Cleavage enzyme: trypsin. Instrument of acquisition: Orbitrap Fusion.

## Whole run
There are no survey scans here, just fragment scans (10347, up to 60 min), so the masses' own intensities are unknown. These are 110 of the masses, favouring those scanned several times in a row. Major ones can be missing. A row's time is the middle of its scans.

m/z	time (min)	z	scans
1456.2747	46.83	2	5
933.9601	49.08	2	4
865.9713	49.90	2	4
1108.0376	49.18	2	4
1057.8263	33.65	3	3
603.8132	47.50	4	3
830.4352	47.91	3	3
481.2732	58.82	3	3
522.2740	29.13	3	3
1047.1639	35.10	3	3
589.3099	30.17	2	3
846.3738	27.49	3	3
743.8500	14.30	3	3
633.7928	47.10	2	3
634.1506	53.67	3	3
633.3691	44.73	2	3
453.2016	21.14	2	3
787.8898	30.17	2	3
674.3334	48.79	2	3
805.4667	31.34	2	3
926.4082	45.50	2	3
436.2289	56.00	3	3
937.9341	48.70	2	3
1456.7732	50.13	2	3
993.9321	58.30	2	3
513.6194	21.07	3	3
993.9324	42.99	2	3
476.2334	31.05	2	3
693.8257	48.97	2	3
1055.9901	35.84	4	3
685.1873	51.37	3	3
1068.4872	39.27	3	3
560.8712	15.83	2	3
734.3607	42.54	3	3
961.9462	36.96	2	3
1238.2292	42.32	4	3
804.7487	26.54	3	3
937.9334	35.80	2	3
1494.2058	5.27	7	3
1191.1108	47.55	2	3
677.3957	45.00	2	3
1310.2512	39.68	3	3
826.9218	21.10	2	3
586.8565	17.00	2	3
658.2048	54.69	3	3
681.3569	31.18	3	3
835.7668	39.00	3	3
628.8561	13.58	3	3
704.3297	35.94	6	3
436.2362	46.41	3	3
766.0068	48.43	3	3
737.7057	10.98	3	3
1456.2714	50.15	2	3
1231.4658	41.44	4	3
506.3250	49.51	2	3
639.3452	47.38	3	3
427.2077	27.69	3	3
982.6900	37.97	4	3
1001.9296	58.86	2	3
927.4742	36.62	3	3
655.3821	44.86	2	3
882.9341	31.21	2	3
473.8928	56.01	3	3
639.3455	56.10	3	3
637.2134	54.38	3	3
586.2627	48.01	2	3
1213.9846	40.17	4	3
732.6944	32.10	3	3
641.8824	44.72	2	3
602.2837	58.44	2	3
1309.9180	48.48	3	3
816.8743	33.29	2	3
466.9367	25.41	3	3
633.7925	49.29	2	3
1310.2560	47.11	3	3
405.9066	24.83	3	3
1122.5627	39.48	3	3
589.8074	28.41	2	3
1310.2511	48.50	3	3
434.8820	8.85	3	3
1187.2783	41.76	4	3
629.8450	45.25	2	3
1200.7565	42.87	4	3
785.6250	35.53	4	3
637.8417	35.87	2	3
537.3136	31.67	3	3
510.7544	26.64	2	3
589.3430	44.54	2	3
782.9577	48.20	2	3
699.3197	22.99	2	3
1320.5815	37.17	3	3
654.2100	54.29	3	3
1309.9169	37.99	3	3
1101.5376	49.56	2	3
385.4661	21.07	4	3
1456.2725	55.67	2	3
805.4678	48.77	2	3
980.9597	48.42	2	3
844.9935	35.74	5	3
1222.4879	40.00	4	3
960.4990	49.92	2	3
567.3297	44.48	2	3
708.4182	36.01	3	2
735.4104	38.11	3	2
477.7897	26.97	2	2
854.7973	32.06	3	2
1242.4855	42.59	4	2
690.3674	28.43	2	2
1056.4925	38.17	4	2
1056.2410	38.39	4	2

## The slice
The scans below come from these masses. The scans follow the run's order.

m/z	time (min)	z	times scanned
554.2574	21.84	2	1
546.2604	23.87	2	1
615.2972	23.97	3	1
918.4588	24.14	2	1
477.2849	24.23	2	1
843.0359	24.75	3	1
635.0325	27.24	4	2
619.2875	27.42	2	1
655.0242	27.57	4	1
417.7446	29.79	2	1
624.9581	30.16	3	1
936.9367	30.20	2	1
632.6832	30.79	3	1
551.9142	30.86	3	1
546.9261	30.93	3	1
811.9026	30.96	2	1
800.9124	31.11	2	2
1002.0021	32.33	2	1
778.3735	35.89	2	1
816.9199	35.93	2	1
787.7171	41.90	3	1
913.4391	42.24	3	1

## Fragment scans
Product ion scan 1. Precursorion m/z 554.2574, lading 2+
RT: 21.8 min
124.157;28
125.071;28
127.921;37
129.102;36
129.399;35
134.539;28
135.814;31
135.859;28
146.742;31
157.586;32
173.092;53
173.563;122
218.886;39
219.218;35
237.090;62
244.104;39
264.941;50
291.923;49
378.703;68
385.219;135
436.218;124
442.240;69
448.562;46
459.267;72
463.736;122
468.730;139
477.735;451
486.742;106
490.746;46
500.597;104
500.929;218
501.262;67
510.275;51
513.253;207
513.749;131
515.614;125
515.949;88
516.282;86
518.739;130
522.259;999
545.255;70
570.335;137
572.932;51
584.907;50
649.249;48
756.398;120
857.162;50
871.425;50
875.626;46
Best hit: RLDGKGEDM(+15.99)A, 99%
Peaks accounted for:
| m/z | ion |
|---|---|
| 237.090 | y2 |
| 385.219 | b3 |
| 442.240 | b4 |
| 570.335 | b5 |
| 756.398 | b7 |
| 378.703 | b7 2+ |
| 871.425 | b8 |
| 436.218 | b8 2+ |
| 173.092 | y2-CH4SO |
| 649.249 | y6-NH3 |
| 522.259 | parent-CH4SO 2+ |
| 545.255 | parent-H2O 2+ |

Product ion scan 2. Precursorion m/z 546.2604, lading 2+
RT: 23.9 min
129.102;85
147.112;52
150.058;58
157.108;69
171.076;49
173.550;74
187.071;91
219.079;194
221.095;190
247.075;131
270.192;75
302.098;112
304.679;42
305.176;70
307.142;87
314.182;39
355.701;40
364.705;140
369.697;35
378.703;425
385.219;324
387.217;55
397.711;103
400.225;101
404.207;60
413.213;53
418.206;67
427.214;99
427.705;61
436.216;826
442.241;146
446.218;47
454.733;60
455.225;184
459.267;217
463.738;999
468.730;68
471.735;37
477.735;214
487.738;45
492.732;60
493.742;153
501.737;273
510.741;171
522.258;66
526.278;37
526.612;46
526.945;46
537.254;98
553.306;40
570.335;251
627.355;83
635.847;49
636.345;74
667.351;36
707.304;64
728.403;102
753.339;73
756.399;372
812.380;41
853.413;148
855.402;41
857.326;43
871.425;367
Relative to scan 1, the neutral mass is about 15.99 Da lighter. The peaks in common include scan 1's b3, b4, b5, b7, b7 2+, b8 and b8 2+. Shifted by that mass: scan 1's y2 to 221.095.
Best hit: RLDGKGEDMA, 99%
Peaks accounted for:
| m/z | ion |
|---|---|
| 221.095 | y2 |
| 707.304 | y7 |
| 270.192 | b2 |
| 385.219 | b3 |
| 442.241 | b4 |
| 570.335 | b5 |
| 627.355 | b6 |
| 314.182 | b6 2+ |
| 756.399 | b7 |
| 378.703 | b7 2+ |
| 871.425 | b8 |
| 436.216 | b8 2+ |
| 501.737 | b9 2+ |
| 553.306 | b5-NH3 |
| 305.176 | b6-H2O 2+ |
| 369.697 | b7-H2O 2+ |
| 853.413 | b8-H2O |
| 427.214 | b8-H2O 2+ |
| 427.705 | b8-NH3 2+ |
| 492.732 | b9-H2O 2+ |
| 728.403 | a7 |
| 537.254 | parent-H2O 2+ |
| 187.071 | internal GE |
| 219.079 | internal DM-CO |
| 247.075 | internal DM |
| 302.098 | internal GED |

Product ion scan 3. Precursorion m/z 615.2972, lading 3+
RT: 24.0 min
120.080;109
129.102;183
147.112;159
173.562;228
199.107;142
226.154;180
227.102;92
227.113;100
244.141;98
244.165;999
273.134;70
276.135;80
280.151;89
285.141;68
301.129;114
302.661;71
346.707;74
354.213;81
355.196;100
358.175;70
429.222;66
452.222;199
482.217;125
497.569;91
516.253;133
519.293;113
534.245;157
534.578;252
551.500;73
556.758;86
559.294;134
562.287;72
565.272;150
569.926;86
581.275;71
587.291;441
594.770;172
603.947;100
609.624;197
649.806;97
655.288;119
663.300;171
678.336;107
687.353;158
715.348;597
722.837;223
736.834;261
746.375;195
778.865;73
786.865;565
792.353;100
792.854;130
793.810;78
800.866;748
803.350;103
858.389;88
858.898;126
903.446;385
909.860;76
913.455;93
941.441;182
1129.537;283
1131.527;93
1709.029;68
Best hit: unassigned

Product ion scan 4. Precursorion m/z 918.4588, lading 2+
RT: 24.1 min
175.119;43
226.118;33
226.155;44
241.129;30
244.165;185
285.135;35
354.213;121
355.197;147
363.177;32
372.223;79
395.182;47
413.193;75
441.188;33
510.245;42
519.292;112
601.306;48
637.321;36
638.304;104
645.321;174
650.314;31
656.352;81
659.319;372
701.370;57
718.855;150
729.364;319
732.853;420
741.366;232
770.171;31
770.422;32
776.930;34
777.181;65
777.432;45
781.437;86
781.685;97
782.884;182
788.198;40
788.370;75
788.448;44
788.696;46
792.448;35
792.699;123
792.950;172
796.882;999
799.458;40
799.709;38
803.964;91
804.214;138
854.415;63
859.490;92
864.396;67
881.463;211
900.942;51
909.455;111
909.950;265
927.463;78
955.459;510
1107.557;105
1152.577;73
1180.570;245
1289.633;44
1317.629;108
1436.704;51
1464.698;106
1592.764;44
Best hit: SR(+14.02)GAGSAQPEPQHFQPK, 40% / anything else, 60%
Peaks accounted for:
| m/z | ion |
|---|---|
| 244.165 | y2 |
| 372.223 | y3 |
| 519.292 | y4 |
| 656.352 | y5 |
| 881.463 | y7 |
| 1107.557 | y9 |
| 601.306 | b7 |
| 729.364 | b8 |
| 955.459 | b10 |
| 1180.570 | b12 |
| 1317.629 | b13 |
| 659.319 | b13 2+ |
| 1464.698 | b14 |
| 732.853 | b14 2+ |
| 1592.764 | b15 |
| 796.882 | b15 2+ |
| 226.155 | y2-H2O |
| 354.213 | y3-H2O |
| 355.197 | y3-NH3 |
| 1289.633 | y11-NH3 |
| 645.321 | y11-NH3 2+ |
| 241.129 | b2-NH3 |
| 650.314 | b13-H2O 2+ |
| 788.370 | b15-NH3 2+ |
| 701.370 | a8 |
| 927.463 | a10 |
| 1152.577 | a12 |
| 1436.704 | a14 |
| 909.455 | parent-H2O 2+ |
| 909.950 | parent-NH3 2+ |
| 226.118 | internal QP |
| 285.135 | internal HF |
| 363.177 | internal PQH |
| 413.193 | internal QHF |
| 510.245 | internal PQHF |
| 638.304 | internal PQHFQ |

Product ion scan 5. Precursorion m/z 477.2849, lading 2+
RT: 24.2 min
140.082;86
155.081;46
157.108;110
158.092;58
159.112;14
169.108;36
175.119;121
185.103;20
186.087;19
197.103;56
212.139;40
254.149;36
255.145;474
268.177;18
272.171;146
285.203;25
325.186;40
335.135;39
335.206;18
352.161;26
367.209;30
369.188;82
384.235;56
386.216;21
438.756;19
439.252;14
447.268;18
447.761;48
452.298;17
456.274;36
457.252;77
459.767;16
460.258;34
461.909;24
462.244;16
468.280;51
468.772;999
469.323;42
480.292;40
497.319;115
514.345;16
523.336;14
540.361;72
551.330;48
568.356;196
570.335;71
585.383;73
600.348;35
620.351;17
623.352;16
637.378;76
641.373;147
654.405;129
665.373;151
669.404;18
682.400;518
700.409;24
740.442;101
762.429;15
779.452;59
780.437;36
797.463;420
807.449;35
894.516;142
Best hit: RGVAIANPR, 99%
Peaks accounted for:
| m/z | ion |
|---|---|
| 175.119 | y1 |
| 272.171 | y2 |
| 386.216 | y3 |
| 457.252 | y4 |
| 570.335 | y5 |
| 641.373 | y6 |
| 740.442 | y7 |
| 797.463 | y8 |
| 384.235 | b4 |
| 497.319 | b5 |
| 568.356 | b6 |
| 682.400 | b7 |
| 779.452 | b8 |
| 157.108 | y1-H2O |
| 158.092 | y1-NH3 |
| 255.145 | y2-NH3 |
| 369.188 | y3-NH3 |
| 780.437 | y8-NH3 |
| 197.103 | b2-NH3 |
| 367.209 | b4-NH3 |
| 480.292 | b5-NH3 |
| 551.330 | b6-NH3 |
| 665.373 | b7-NH3 |
| 762.429 | b8-NH3 |
| 285.203 | a3 |
| 469.323 | a5 |
| 540.361 | a6 |
| 654.405 | a7 |
| 468.280 | parent-H2O 2+ |
| 468.772 | parent-NH3 2+ |
| 186.087 | internal AN |

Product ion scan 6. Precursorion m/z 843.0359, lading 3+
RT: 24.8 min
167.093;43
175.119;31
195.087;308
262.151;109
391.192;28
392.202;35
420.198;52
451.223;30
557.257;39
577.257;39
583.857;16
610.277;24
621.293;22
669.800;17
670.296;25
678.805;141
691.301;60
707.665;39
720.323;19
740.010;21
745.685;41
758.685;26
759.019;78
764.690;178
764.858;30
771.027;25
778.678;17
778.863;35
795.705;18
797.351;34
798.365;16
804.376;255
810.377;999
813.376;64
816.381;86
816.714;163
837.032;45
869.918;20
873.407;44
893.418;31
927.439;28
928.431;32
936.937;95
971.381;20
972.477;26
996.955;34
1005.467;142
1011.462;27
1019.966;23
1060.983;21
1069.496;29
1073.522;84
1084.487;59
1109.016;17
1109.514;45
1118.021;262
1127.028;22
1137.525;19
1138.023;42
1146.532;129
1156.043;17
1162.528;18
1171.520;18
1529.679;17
Best hit: HGPQHSTRPENDTVS(+79.97)LNGEESR, 99%
Peaks accounted for:
| m/z | ion |
|---|---|
| 175.119 | y1 |
| 262.151 | y2 |
| 391.192 | y3 |
| 577.257 | y5 |
| 691.301 | y6 |
| 804.376 | y7 |
| 971.381 | y8 |
| 797.351 | y21 3+ |
| 195.087 | b2 |
| 420.198 | b4 |
| 557.257 | b5 |
| 451.223 | b8 2+ |
| 621.293 | b11 2+ |
| 678.805 | b12 2+ |
| 778.863 | b14 2+ |
| 873.407 | y8-H3PO4 |
| 972.477 | y9-H3PO4 |
| 1073.522 | y10-H3PO4 |
| 893.418 | y16-H3PO4 2+ |
| 936.937 | y17-H3PO4 2+ |
| 1005.467 | y18-H3PO4 2+ |
| 1069.496 | y19-H3PO4 2+ |
| 1118.021 | y20-H3PO4 2+ |
| 1146.532 | y21-H3PO4 2+ |
| 1109.514 | b10-H2O |
| 669.800 | b12-H2O 2+ |
| 670.296 | b12-NH3 2+ |
| 720.323 | b13-H2O 2+ |
| 813.376 | b15-H3PO4 2+ |
| 869.918 | b16-H3PO4 2+ |
| 1019.966 | b19-H3PO4 2+ |
| 1084.487 | b20-H3PO4 2+ |
| 167.093 | a2 |
| 392.202 | a4 |
| 810.377 | parent-H3PO4 3+ |
| 837.032 | parent-H2O 3+ |

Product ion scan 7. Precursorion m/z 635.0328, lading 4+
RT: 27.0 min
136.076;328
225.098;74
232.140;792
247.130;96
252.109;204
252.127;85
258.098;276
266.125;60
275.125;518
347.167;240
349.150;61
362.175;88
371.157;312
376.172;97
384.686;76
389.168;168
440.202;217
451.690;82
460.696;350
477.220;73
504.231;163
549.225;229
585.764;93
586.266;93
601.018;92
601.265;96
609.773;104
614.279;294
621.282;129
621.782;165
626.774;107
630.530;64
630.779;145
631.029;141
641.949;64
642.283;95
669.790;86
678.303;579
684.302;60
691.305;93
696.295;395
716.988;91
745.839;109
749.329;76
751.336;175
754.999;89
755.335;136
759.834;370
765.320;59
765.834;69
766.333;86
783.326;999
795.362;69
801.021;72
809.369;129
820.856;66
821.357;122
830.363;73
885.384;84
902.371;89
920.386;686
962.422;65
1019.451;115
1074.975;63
Best hit: HHNPQHQQYANYVHSFSDDGR, 99%
Peaks accounted for:
| m/z | ion |
|---|---|
| 232.140 | y2 |
| 347.167 | y3 |
| 549.225 | y5 |
| 696.295 | y6 |
| 783.326 | y7 |
| 920.386 | y8 |
| 460.696 | y8 2+ |
| 1019.451 | y9 |
| 684.302 | y12 2+ |
| 765.834 | y13 2+ |
| 962.422 | y16 2+ |
| 641.949 | y16 3+ |
| 1074.975 | y18 2+ |
| 716.988 | y18 3+ |
| 754.999 | y19 3+ |
| 275.125 | b2 |
| 389.168 | b3 |
| 614.279 | b5 |
| 751.336 | b6 |
| 376.172 | b6 2+ |
| 440.202 | b7 2+ |
| 504.231 | b8 2+ |
| 585.764 | b9 2+ |
| 621.282 | b10 2+ |
| 678.303 | b11 2+ |
| 759.834 | b12 2+ |
| 809.369 | b13 2+ |
| 765.320 | y7-H2O |
| 902.371 | y8-H2O |
| 451.690 | y8-H2O 2+ |
| 820.856 | y14-H2O 2+ |
| 821.357 | y14-NH3 2+ |
| 885.384 | y15-NH3 2+ |
| 371.157 | b3-H2O |
| 669.790 | b11-NH3 2+ |
| 247.130 | a2 |
| 630.530 | parent-H2O 4+ |
| 630.779 | parent-NH3 4+ |
| 225.098 | internal HS |
| 252.109 | internal HN |
| 266.125 | internal QH |
| 349.150 | internal YAN |
| 477.220 | internal HNPQ |
| 136.076 | imm(Y) |
| 586.266 | b9 2+ isotope |
| 621.782 | b10 2+ isotope |
| 631.029 | parent-NH3 4+ isotope |
| 642.283 | y16 3+ isotope |
| 755.335 | y19 3+ isotope |
| 766.333 | y13 2+ isotope |

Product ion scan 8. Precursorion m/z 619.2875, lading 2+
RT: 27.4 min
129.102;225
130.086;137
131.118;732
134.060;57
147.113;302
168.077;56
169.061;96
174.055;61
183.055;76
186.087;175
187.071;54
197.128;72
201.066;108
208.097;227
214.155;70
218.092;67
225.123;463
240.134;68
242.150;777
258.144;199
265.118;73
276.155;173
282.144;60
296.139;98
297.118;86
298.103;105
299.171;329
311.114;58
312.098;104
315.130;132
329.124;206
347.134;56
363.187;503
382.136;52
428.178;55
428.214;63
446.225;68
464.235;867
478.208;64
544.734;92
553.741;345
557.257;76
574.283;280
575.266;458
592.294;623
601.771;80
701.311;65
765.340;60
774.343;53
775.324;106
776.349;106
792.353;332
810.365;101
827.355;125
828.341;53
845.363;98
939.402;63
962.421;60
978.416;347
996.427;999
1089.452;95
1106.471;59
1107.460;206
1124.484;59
Best hit: IQGEW(+31.99)QTSEK, 90%
Peaks accounted for:
| m/z | ion |
|---|---|
| 147.113 | y1 |
| 276.155 | y2 |
| 363.187 | y3 |
| 464.235 | y4 |
| 592.294 | y5 |
| 810.365 | y6 |
| 939.402 | y7 |
| 996.427 | y8 |
| 1124.484 | y9 |
| 242.150 | b2 |
| 299.171 | b3 |
| 428.214 | b4 |
| 774.343 | b6 |
| 962.421 | b8 |
| 129.102 | y1-H2O |
| 130.086 | y1-NH3 |
| 258.144 | y2-H2O |
| 446.225 | y4-H2O |
| 574.283 | y5-H2O |
| 575.266 | y5-NH3 |
| 792.353 | y6-H2O |
| 978.416 | y8-H2O |
| 1106.471 | y9-H2O |
| 1107.460 | y9-NH3 |
| 553.741 | y9-H2O 2+ |
| 225.123 | b2-NH3 |
| 282.144 | b3-NH3 |
| 214.155 | a2 |
| 169.061 | internal GE-H2O |
| 186.087 | internal QG |
| 187.071 | internal GE |
| 297.118 | internal QGE-H2O |
| 315.130 | internal QGE |
| 347.134 | internal W(+31.99)Q |

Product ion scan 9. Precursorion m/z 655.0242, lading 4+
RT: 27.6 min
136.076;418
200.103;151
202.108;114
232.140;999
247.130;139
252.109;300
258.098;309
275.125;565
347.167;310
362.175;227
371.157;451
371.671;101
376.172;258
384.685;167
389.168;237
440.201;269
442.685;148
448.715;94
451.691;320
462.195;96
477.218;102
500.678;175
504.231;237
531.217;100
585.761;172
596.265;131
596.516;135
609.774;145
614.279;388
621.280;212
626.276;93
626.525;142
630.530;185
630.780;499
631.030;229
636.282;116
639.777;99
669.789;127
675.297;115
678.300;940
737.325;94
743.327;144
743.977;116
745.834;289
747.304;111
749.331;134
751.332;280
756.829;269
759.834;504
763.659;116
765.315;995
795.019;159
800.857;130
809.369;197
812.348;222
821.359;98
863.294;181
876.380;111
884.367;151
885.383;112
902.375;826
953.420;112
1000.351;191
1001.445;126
Compared with scan 7, the neutral mass is about 79.97 Da heavier. Recurring here: that scan's b8 2+, b9 2+, b10 2+, b11 2+, b12 2+, b13 2+, y2 and y3. Shifted by that mass, divided by the ion's charge: that scan's y7 to 863.294, y8 to 1000.351, y8 2+ to 500.678.
Best hit: HHNPQHQQYANYVHSFS(+79.97)DDGR, 90% / HHNPQHQQYANYVHS(+79.97)FSDDGR, 5%
Peaks accounted for, taking the likeliest candidate:
| m/z | ion |
|---|---|
| 232.140 | y2 |
| 347.167 | y3 |
| 462.195 | y4 |
| 863.294 | y7 |
| 1000.351 | y8 |
| 500.678 | y8 2+ |
| 275.125 | b2 |
| 389.168 | b3 |
| 614.279 | b5 |
| 751.332 | b6 |
| 376.172 | b6 2+ |
| 440.201 | b7 2+ |
| 504.231 | b8 2+ |
| 585.761 | b9 2+ |
| 621.280 | b10 2+ |
| 678.300 | b11 2+ |
| 759.834 | b12 2+ |
| 809.369 | b13 2+ |
| 531.217 | y5-H3PO4 |
| 765.315 | y7-H3PO4 |
| 902.375 | y8-H3PO4 |
| 451.691 | y8-H3PO4 2+ |
| 1001.445 | y9-H3PO4 |
| 639.777 | y11-H3PO4 2+ |
| 675.297 | y12-H3PO4 2+ |
| 756.829 | y13-H3PO4 2+ |
| 953.420 | y16-H3PO4 2+ |
| 371.157 | b3-H2O |
| 596.265 | b5-H2O |
| 669.789 | b11-NH3 2+ |
| 800.857 | b13-NH3 2+ |
| 247.130 | a2 |
| 630.530 | parent-H3PO4 4+ |
| 252.109 | internal HN |
| 477.218 | internal HNPQ |
| 136.076 | imm(Y) |
| 630.780 | parent-H3PO4 4+ isotope |
| 631.030 | parent-H3PO4 4+ 2nd isotope |

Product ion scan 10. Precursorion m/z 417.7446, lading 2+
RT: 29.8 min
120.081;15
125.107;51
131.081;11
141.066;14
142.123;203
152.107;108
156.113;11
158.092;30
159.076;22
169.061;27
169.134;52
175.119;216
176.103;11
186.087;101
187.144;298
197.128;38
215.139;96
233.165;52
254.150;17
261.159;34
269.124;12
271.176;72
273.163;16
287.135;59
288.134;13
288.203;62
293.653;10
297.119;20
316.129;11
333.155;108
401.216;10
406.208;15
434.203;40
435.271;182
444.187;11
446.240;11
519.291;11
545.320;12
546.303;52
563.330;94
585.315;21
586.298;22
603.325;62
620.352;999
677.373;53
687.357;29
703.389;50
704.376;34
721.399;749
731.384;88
Best hit: LTGQFIR, 99%
Peaks accounted for:
| m/z | ion |
|---|---|
| 175.119 | y1 |
| 288.203 | y2 |
| 435.271 | y3 |
| 563.330 | y4 |
| 620.352 | y5 |
| 721.399 | y6 |
| 215.139 | b2 |
| 158.092 | y1-NH3 |
| 271.176 | y2-NH3 |
| 545.320 | y4-H2O |
| 546.303 | y4-NH3 |
| 603.325 | y5-NH3 |
| 703.389 | y6-H2O |
| 704.376 | y6-NH3 |
| 197.128 | b2-H2O |
| 254.150 | b3-H2O |
| 187.144 | a2 |
| 131.081 | internal TG-CO |
| 141.066 | internal TG-H2O |
| 159.076 | internal TG |
| 186.087 | internal GQ |
| 233.165 | internal FI-CO |
| 261.159 | internal FI |
| 269.124 | internal TGQ-H2O |
| 287.135 | internal TGQ |
| 333.155 | internal GQF |
| 434.203 | internal TGQF |
| 446.240 | internal GQFI |
| 120.081 | imm(F) |

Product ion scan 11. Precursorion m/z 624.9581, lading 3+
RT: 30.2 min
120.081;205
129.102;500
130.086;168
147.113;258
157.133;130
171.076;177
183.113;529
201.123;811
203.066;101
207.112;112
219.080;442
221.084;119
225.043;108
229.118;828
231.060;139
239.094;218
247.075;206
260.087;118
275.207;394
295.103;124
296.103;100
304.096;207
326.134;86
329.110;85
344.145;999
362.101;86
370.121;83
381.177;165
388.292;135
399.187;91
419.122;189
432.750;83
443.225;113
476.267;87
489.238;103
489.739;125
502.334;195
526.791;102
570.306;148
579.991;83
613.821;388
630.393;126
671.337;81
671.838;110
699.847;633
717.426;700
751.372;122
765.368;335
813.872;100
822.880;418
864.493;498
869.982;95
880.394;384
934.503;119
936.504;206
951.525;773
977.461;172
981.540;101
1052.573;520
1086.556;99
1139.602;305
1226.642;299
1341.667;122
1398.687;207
Best hit: LDDMGDSSTSFSQNLKK, 99%
Peaks accounted for:
| m/z | ion |
|---|---|
| 147.113 | y1 |
| 275.207 | y2 |
| 388.292 | y3 |
| 502.334 | y4 |
| 630.393 | y5 |
| 717.426 | y6 |
| 864.493 | y7 |
| 432.750 | y7 2+ |
| 951.525 | y8 |
| 476.267 | y8 2+ |
| 1052.573 | y9 |
| 526.791 | y9 2+ |
| 1139.602 | y10 |
| 570.306 | y10 2+ |
| 1226.642 | y11 |
| 613.821 | y11 2+ |
| 1341.667 | y12 |
| 671.337 | y12 2+ |
| 1398.687 | y13 |
| 699.847 | y13 2+ |
| 765.368 | y14 2+ |
| 822.880 | y15 2+ |
| 880.394 | y16 2+ |
| 229.118 | b2 |
| 344.145 | b3 |
| 129.102 | y1-H2O |
| 130.086 | y1-NH3 |
| 934.503 | y8-NH3 |
| 813.872 | y15-H2O 2+ |
| 326.134 | b3-H2O |
| 201.123 | a2 |
| 203.066 | internal DS |
| 219.080 | internal DM-CO |
| 231.060 | internal DD |
| 247.075 | internal DM |
| 260.087 | internal GDS |
| 304.096 | internal DMG |
| 362.101 | internal DDM |
| 419.122 | internal DDMG |
| 443.225 | internal SQNL |
| 120.081 | imm(F) |
| 671.838 | y12 2+ isotope |

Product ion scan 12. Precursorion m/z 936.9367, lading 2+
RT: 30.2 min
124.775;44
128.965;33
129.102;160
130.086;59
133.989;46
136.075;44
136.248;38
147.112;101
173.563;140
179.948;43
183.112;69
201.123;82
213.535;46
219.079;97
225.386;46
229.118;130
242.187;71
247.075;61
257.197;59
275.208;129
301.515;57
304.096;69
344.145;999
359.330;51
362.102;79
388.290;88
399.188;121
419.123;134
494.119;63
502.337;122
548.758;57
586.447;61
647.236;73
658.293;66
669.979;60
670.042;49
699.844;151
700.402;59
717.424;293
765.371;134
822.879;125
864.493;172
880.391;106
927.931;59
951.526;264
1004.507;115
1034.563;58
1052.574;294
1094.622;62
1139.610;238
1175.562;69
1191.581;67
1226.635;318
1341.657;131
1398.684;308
Same neutral mass as scan 11, at another charge and at about the same time. The peaks in common include scan 11's y10, y11, y12, y13, y13 2+, y14 2+, y15 2+ and y16 2+.
Best hit: LDDMGDSSTSFSQNLKK, 99%
Peaks accounted for:
| m/z | ion |
|---|---|
| 147.112 | y1 |
| 275.208 | y2 |
| 388.290 | y3 |
| 502.337 | y4 |
| 717.424 | y6 |
| 864.493 | y7 |
| 951.526 | y8 |
| 1052.574 | y9 |
| 1139.610 | y10 |
| 1226.635 | y11 |
| 1341.657 | y12 |
| 1398.684 | y13 |
| 699.844 | y13 2+ |
| 765.371 | y14 2+ |
| 822.879 | y15 2+ |
| 880.391 | y16 2+ |
| 229.118 | b2 |
| 344.145 | b3 |
| 647.236 | b6 |
| 129.102 | y1-H2O |
| 130.086 | y1-NH3 |
| 257.197 | y2-H2O |
| 700.402 | y6-NH3 |
| 1034.563 | y9-H2O |
| 201.123 | a2 |
| 927.931 | parent-H2O 2+ |
| 219.079 | internal DM-CO |
| 242.187 | internal LK |
| 247.075 | internal DM |
| 304.096 | internal DMG |
| 362.102 | internal DDM |
| 419.123 | internal DDMG |

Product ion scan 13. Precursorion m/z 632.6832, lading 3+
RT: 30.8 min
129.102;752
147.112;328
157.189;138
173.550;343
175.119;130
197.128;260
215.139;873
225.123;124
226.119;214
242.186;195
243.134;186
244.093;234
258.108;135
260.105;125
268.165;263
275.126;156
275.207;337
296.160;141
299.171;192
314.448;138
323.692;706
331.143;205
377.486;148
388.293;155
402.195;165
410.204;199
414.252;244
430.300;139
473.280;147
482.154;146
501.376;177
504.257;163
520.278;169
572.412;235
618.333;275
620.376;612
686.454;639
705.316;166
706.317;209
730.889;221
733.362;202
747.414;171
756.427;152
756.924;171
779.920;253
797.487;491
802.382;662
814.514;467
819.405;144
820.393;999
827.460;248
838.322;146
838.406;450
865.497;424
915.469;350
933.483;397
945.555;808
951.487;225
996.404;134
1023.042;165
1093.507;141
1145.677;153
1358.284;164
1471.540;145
Best hit: ELAAHTQSIMQNALIKK, 99%
Peaks accounted for:
| m/z | ion |
|---|---|
| 147.112 | y1 |
| 275.207 | y2 |
| 388.293 | y3 |
| 501.376 | y4 |
| 572.412 | y5 |
| 686.454 | y6 |
| 814.514 | y7 |
| 945.555 | y8 |
| 473.280 | y8 2+ |
| 1145.677 | y10 |
| 756.427 | y13 2+ |
| 827.460 | y15 2+ |
| 243.134 | b2 |
| 838.406 | b8 |
| 951.487 | b9 |
| 129.102 | y1-H2O |
| 797.487 | y7-NH3 |
| 747.414 | y13-H2O 2+ |
| 225.123 | b2-H2O |
| 296.160 | b3-H2O |
| 504.257 | b5-H2O |
| 733.362 | b7-H2O |
| 820.393 | b8-H2O |
| 933.483 | b9-H2O |
| 215.139 | a2 |
| 242.186 | internal IK |
| 260.105 | internal MQ |
| 299.171 | internal NAL |
| 756.924 | y13 2+ isotope |

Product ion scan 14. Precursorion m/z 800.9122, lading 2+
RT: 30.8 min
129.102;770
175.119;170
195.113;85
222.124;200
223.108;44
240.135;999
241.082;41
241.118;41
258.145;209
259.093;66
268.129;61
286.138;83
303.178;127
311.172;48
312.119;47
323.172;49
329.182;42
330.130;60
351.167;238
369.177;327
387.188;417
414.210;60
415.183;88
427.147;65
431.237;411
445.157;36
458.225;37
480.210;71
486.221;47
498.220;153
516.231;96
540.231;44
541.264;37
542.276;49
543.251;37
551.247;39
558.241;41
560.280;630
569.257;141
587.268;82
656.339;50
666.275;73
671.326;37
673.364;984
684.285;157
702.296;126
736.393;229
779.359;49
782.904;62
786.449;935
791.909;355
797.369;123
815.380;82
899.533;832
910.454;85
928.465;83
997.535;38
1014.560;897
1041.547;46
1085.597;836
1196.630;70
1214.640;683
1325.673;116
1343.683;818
Best hit: EKEEADLLLEQQR, 99%
Peaks accounted for:
| m/z | ion |
|---|---|
| 175.119 | y1 |
| 303.178 | y2 |
| 431.237 | y3 |
| 560.280 | y4 |
| 673.364 | y5 |
| 786.449 | y6 |
| 899.533 | y7 |
| 1014.560 | y8 |
| 1085.597 | y9 |
| 1214.640 | y10 |
| 1343.683 | y11 |
| 736.393 | y12 2+ |
| 258.145 | b2 |
| 387.188 | b3 |
| 516.231 | b4 |
| 587.268 | b5 |
| 702.296 | b6 |
| 815.380 | b7 |
| 928.465 | b8 |
| 1041.547 | b9 |
| 414.210 | y3-NH3 |
| 543.251 | y4-NH3 |
| 656.339 | y5-NH3 |
| 997.535 | y8-NH3 |
| 1196.630 | y10-H2O |
| 1325.673 | y11-H2O |
| 240.135 | b2-H2O |
| 241.118 | b2-NH3 |
| 369.177 | b3-H2O |
| 498.220 | b4-H2O |
| 569.257 | b5-H2O |
| 684.285 | b6-H2O |
| 797.369 | b7-H2O |
| 910.454 | b8-H2O |
| 791.909 | parent-H2O 2+ |
| 241.082 | internal EE-H2O |
| 259.093 | internal EE |
| 312.119 | internal EEA-H2O |
| 330.130 | internal EEA |
| 445.157 | internal EEAD |
| 458.225 | internal KEEA |

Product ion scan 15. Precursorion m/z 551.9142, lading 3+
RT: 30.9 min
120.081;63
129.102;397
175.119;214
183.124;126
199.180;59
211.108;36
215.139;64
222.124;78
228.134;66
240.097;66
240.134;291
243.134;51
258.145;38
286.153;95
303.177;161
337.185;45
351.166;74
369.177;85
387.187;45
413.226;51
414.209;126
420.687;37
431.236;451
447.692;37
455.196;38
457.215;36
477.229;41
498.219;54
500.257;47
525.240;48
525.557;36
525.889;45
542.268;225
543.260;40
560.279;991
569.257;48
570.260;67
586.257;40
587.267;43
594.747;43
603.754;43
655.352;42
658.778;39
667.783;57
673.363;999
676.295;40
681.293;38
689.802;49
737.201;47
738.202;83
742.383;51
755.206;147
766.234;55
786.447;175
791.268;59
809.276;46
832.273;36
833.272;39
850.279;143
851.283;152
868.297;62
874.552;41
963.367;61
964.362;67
Against scan 14, this peptide measures about 52.91 Da heavier. Shared peaks include that scan's b3, b5, y1, y2, y3, y4, y5 and y6. Shifted by that mass: that scan's b6 to 755.206, b7 to 868.297.
Best hit: EKEEADLLLEQQR and an iron(III) ion in place of three protons (+52.911 Da), position not fixed by the fragments, 90%
Peaks accounted for:
| m/z | ion |
|---|---|
| 175.119 | y1 |
| 303.177 | y2 |
| 431.236 | y3 |
| 560.279 | y4 |
| 673.363 | y5 |
| 337.185 | y5 2+ |
| 786.447 | y6 |
| 258.145 | b2 |
| 387.187 | b3 |
| 587.267 | b5 |
| 755.206 | b6 |
| 868.297 | b7 |
| 286.153 | y2-NH3 |
| 413.226 | y3-H2O |
| 414.209 | y3-NH3 |
| 542.268 | y4-H2O |
| 655.352 | y5-H2O |
| 240.134 | b2-H2O |
| 369.177 | b3-H2O |
| 498.219 | b4-H2O |
| 569.257 | b5-H2O |
| 737.201 | b6-H2O |
| 850.279 | b7-H2O |
| 963.367 | b8-H2O |
| 215.139 | internal LE-CO |
| 243.134 | internal LE |
| 851.283 | b7-H2O isotope |
| 964.362 | b8-H2O isotope |

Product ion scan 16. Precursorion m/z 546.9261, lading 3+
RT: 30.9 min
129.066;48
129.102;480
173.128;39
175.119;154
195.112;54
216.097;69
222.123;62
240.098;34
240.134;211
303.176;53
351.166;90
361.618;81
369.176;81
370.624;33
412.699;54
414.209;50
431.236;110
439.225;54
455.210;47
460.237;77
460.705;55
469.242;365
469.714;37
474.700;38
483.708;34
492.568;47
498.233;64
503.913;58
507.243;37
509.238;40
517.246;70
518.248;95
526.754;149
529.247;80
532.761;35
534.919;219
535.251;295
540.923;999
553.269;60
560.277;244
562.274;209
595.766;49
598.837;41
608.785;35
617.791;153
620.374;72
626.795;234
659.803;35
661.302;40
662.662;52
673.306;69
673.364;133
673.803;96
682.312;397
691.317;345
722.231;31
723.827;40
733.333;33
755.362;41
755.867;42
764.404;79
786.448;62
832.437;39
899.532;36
Compared with scan 14, the neutral mass is about 37.95 Da heavier. Recurring here: that scan's y1, y2, y3, y4, y5, y6 and y7. Shifted by that mass, divided by the ion's charge: scan 14's y12 2+ to 755.362.
Best hit: EKEEADLLLEQQR plus a calcium ion in place of two protons (+37.947 Da), site not determined, 90%
Peaks accounted for:
| m/z | ion |
|---|---|
| 175.119 | y1 |
| 303.176 | y2 |
| 431.236 | y3 |
| 560.277 | y4 |
| 673.364 | y5 |
| 786.448 | y6 |
| 899.532 | y7 |
| 526.754 | y8 2+ |
| 562.274 | y9 2+ |
| 626.795 | y10 2+ |
| 691.317 | y11 2+ |
| 755.362 | y12 2+ |
| 503.913 | y12 3+ |
| 370.624 | b6 2+ |
| 483.708 | b8 2+ |
| 414.209 | y3-NH3 |
| 518.248 | y8-NH3 2+ |
| 553.269 | y9-H2O 2+ |
| 617.791 | y10-H2O 2+ |
| 682.312 | y11-H2O 2+ |
| 240.134 | b2-H2O |
| 369.176 | b3-H2O |
| 722.231 | b6-H2O |
| 361.618 | b6-H2O 2+ |
| 474.700 | b8-H2O 2+ |
| 595.766 | b10-H2O 2+ |
| 723.827 | b12-H2O 2+ |
| 540.923 | parent-H2O 3+ |
| 755.867 | y12 2+ isotope |

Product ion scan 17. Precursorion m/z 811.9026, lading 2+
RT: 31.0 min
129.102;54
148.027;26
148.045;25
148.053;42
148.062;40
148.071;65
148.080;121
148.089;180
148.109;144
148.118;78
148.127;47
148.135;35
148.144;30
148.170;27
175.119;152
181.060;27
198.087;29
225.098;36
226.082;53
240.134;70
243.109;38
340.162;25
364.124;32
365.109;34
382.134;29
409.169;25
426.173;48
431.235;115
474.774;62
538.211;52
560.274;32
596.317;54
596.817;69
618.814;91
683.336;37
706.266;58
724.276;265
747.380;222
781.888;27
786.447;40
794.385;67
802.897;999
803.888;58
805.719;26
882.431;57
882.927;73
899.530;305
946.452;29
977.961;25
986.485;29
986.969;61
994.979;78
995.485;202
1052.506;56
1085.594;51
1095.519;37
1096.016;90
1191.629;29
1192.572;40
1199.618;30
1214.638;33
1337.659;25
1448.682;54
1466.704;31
Best hit: none found

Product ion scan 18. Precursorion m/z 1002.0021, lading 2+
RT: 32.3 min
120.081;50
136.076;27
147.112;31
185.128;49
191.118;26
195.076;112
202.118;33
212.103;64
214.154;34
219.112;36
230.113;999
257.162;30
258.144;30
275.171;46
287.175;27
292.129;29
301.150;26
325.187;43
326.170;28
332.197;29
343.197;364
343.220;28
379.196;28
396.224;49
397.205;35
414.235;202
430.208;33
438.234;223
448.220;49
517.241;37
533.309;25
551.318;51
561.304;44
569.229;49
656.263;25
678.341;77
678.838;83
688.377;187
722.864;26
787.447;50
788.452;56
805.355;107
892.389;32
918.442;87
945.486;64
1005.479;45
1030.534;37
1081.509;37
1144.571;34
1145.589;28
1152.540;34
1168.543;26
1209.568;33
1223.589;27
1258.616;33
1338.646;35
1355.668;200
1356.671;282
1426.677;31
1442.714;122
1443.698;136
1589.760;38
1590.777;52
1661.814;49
Best hit: TQIAFSPNNNEVHIYQK, 99%
Peaks accounted for:
| m/z | ion |
|---|---|
| 147.112 | y1 |
| 275.171 | y2 |
| 438.234 | y3 |
| 551.318 | y4 |
| 688.377 | y5 |
| 787.447 | y6 |
| 1030.534 | y8 |
| 1144.571 | y9 |
| 1258.616 | y10 |
| 1355.668 | y11 |
| 678.341 | y11 2+ |
| 1442.714 | y12 |
| 1589.760 | y13 |
| 230.113 | b2 |
| 343.197 | b3 |
| 414.235 | b4 |
| 561.304 | b5 |
| 257.162 | y2-H2O |
| 258.144 | y2-NH3 |
| 533.309 | y4-H2O |
| 1338.646 | y11-NH3 |
| 212.103 | b2-H2O |
| 325.187 | b3-H2O |
| 326.170 | b3-NH3 |
| 396.224 | b4-H2O |
| 397.205 | b4-NH3 |
| 202.118 | a2 |
| 185.128 | internal IA |
| 191.118 | internal AF-CO |
| 219.112 | internal AF |
| 292.129 | internal YQ |
| 332.197 | internal IAF |
| 569.229 | internal PNNNE |
| 120.081 | imm(F) |
| 136.076 | imm(Y) |
| 678.838 | y11 2+ isotope |
| 1356.671 | y11 isotope |
| 1590.777 | y13 isotope |

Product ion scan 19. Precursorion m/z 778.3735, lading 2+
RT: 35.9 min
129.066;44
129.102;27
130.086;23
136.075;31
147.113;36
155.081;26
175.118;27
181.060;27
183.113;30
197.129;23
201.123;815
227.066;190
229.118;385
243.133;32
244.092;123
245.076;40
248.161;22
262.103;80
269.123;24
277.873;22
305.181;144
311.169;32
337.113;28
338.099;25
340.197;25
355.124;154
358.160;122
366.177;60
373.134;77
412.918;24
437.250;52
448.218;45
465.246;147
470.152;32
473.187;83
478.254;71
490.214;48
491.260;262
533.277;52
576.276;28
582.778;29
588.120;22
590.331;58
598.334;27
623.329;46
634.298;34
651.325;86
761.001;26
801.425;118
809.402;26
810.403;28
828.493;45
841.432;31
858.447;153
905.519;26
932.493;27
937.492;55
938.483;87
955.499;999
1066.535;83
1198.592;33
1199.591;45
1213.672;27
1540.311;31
Best hit: DIEDQPGPNVWGTK, 99%
Peaks accounted for:
| m/z | ion |
|---|---|
| 147.113 | y1 |
| 248.161 | y2 |
| 305.181 | y3 |
| 491.260 | y4 |
| 590.331 | y5 |
| 801.425 | y7 |
| 858.447 | y8 |
| 955.499 | y9 |
| 478.254 | y9 2+ |
| 1198.592 | y11 |
| 229.118 | b2 |
| 358.160 | b3 |
| 473.187 | b4 |
| 129.102 | y1-H2O |
| 130.086 | y1-NH3 |
| 937.492 | y9-H2O |
| 1066.535 | y10-NH3 |
| 533.277 | y10-H2O 2+ |
| 201.123 | a2 |
| 155.081 | internal PG |
| 227.066 | internal ED-H2O |
| 243.133 | internal IE |
| 244.092 | internal DQ |
| 245.076 | internal ED |
| 269.123 | internal GPN |
| 311.169 | internal PNV |
| 355.124 | internal EDQ-H2O |
| 366.177 | internal PGPN |
| 373.134 | internal EDQ |
| 465.246 | internal PGPNV |
| 651.325 | internal PGPNVW |
| 1199.591 | y11 isotope |

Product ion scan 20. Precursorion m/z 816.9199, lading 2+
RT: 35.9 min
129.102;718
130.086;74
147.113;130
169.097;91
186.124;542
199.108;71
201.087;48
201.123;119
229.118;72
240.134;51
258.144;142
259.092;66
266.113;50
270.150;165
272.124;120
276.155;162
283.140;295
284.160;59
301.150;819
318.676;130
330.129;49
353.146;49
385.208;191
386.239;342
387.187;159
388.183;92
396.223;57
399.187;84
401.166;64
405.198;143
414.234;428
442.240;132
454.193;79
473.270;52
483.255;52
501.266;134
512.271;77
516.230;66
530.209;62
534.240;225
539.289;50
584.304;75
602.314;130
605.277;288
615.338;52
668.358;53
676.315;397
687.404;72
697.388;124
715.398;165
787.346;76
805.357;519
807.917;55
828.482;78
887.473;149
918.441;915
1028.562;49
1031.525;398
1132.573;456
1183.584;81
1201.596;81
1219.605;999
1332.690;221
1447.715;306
Best hit: GKDISTIIEAAEEEK, 99%
Peaks accounted for:
| m/z | ion |
|---|---|
| 147.113 | y1 |
| 276.155 | y2 |
| 405.198 | y3 |
| 534.240 | y4 |
| 605.277 | y5 |
| 676.315 | y6 |
| 805.357 | y7 |
| 918.441 | y8 |
| 1031.525 | y9 |
| 1132.573 | y10 |
| 1219.605 | y11 |
| 1332.690 | y12 |
| 1447.715 | y13 |
| 186.124 | b2 |
| 301.150 | b3 |
| 414.234 | b4 |
| 501.266 | b5 |
| 602.314 | b6 |
| 715.398 | b7 |
| 828.482 | b8 |
| 1028.562 | b10 |
| 129.102 | y1-H2O |
| 130.086 | y1-NH3 |
| 258.144 | y2-H2O |
| 387.187 | y3-H2O |
| 516.230 | y4-H2O |
| 787.346 | y7-H2O |
| 1201.596 | y11-H2O |
| 169.097 | b2-NH3 |
| 283.140 | b3-H2O |
| 396.223 | b4-H2O |
| 483.255 | b5-H2O |
| 584.304 | b6-H2O |
| 697.388 | b7-H2O |
| 386.239 | a4 |
| 473.270 | a5 |
| 687.404 | a7 |
| 807.917 | parent-H2O 2+ |
| 201.087 | internal EA |
| 201.123 | internal IS |
| 229.118 | internal DI |
| 259.092 | internal EE |
| 272.124 | internal EAA |
| 330.129 | internal AEE |
| 385.208 | internal IEAA |
| 401.166 | internal EAAE |

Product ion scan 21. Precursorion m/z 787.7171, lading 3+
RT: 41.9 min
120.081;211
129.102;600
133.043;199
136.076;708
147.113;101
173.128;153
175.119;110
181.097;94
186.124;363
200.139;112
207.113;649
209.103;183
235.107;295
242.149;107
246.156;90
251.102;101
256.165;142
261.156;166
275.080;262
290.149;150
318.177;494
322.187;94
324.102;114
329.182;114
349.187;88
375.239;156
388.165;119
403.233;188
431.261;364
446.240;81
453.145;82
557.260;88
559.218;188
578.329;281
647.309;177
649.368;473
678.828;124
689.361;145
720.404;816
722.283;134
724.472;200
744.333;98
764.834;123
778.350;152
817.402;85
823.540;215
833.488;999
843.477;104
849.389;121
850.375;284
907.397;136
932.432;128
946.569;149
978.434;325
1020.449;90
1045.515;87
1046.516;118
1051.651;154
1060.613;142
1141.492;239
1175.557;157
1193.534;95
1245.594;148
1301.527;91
Best hit: AYGKPTAC(+57.02)EYC(+57.02)NIIAAFIGNK, 99%
Peaks accounted for:
| m/z | ion |
|---|---|
| 147.113 | y1 |
| 261.156 | y2 |
| 318.177 | y3 |
| 431.261 | y4 |
| 578.329 | y5 |
| 649.368 | y6 |
| 720.404 | y7 |
| 833.488 | y8 |
| 946.569 | y9 |
| 1060.613 | y10 |
| 235.107 | b2 |
| 689.361 | b7 |
| 849.389 | b8 |
| 978.434 | b9 |
| 1141.492 | b10 |
| 1301.527 | b11 |
| 764.834 | b13 2+ |
| 129.102 | y1-H2O |
| 207.113 | a2 |
| 186.124 | internal GK |
| 256.165 | internal IAA |
| 275.080 | internal C(+57.02)N |
| 290.149 | internal AAF |
| 324.102 | internal YC(+57.02) |
| 349.187 | internal YGK |
| 388.165 | internal C(+57.02)NI |
| 403.233 | internal IAAF |
| 446.240 | internal YGKP |
| 453.145 | internal C(+57.02)EY |
| 559.218 | internal PTAC(+57.02)E |
| 722.283 | internal PTAC(+57.02)EY |
| 120.081 | imm(F) |
| 133.043 | imm(C(cam)) |
| 136.076 | imm(Y) |

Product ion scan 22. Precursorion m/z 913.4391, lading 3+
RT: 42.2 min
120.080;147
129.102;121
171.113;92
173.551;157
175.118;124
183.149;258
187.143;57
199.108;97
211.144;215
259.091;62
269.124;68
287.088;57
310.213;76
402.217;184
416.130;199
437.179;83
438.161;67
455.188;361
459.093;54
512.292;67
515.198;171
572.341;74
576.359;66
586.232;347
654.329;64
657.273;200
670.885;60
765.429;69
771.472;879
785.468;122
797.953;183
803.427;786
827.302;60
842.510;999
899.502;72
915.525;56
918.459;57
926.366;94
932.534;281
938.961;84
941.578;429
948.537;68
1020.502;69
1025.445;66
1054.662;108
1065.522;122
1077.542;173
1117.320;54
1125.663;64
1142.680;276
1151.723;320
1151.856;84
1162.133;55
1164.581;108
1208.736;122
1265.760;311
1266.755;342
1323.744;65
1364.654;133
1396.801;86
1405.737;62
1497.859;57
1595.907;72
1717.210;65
Best hit: (+42.01)-SGPNGMLYGGDEIGALVFDPGHHSLR, 90%
Peaks accounted for:
| m/z | ion |
|---|---|
| 175.118 | y1 |
| 512.292 | y4 |
| 803.427 | y7 |
| 402.217 | y7 2+ |
| 918.459 | y8 |
| 1065.522 | y9 |
| 1164.581 | y10 |
| 1405.737 | y13 |
| 938.961 | y18 2+ |
| 1020.502 | y19 2+ |
| 455.188 | b5 |
| 586.232 | b6 |
| 437.179 | b5-H2O |
| 438.161 | b5-NH3 |
| 269.124 | internal GPN |
| 120.080 | imm(F) |

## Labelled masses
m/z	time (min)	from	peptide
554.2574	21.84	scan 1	RLDGKGEDM(+15.99)A
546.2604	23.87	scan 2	RLDGKGEDMA
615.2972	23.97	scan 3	unassigned
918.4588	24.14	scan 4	SR(+14.02)GAGSAQPEPQHFQPK (only a guess)
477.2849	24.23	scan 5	RGVAIANPR
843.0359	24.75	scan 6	HGPQHSTRPENDTVS(+79.97)LNGEESR
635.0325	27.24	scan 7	HHNPQHQQYANYVHSFSDDGR
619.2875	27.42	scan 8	IQGEW(+31.99)QTSEK
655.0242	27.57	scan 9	HHNPQHQQYANYVHSFS(+79.97)DDGR (site uncertain)
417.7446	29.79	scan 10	LTGQFIR
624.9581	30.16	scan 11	LDDMGDSSTSFSQNLKK
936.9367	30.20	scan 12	LDDMGDSSTSFSQNLKK
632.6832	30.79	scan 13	ELAAHTQSIMQNALIKK
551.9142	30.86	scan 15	EKEEADLLLEQQR plus an iron(III) ion in place of three protons (+52.911 Da), site not determined
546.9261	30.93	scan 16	EKEEADLLLEQQR plus a calcium ion in place of two protons (+37.947 Da), site not determined
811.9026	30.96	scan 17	unassigned
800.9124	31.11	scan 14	EKEEADLLLEQQR
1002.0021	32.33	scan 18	TQIAFSPNNNEVHIYQK
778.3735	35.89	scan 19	DIEDQPGPNVWGTK
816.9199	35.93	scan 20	GKDISTIIEAAEEEK
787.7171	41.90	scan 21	AYGKPTAC(+57.02)EYC(+57.02)NIIAAFIGNK
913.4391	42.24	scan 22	(+42.01)-SGPNGMLYGGDEIGALVFDPGHHSLR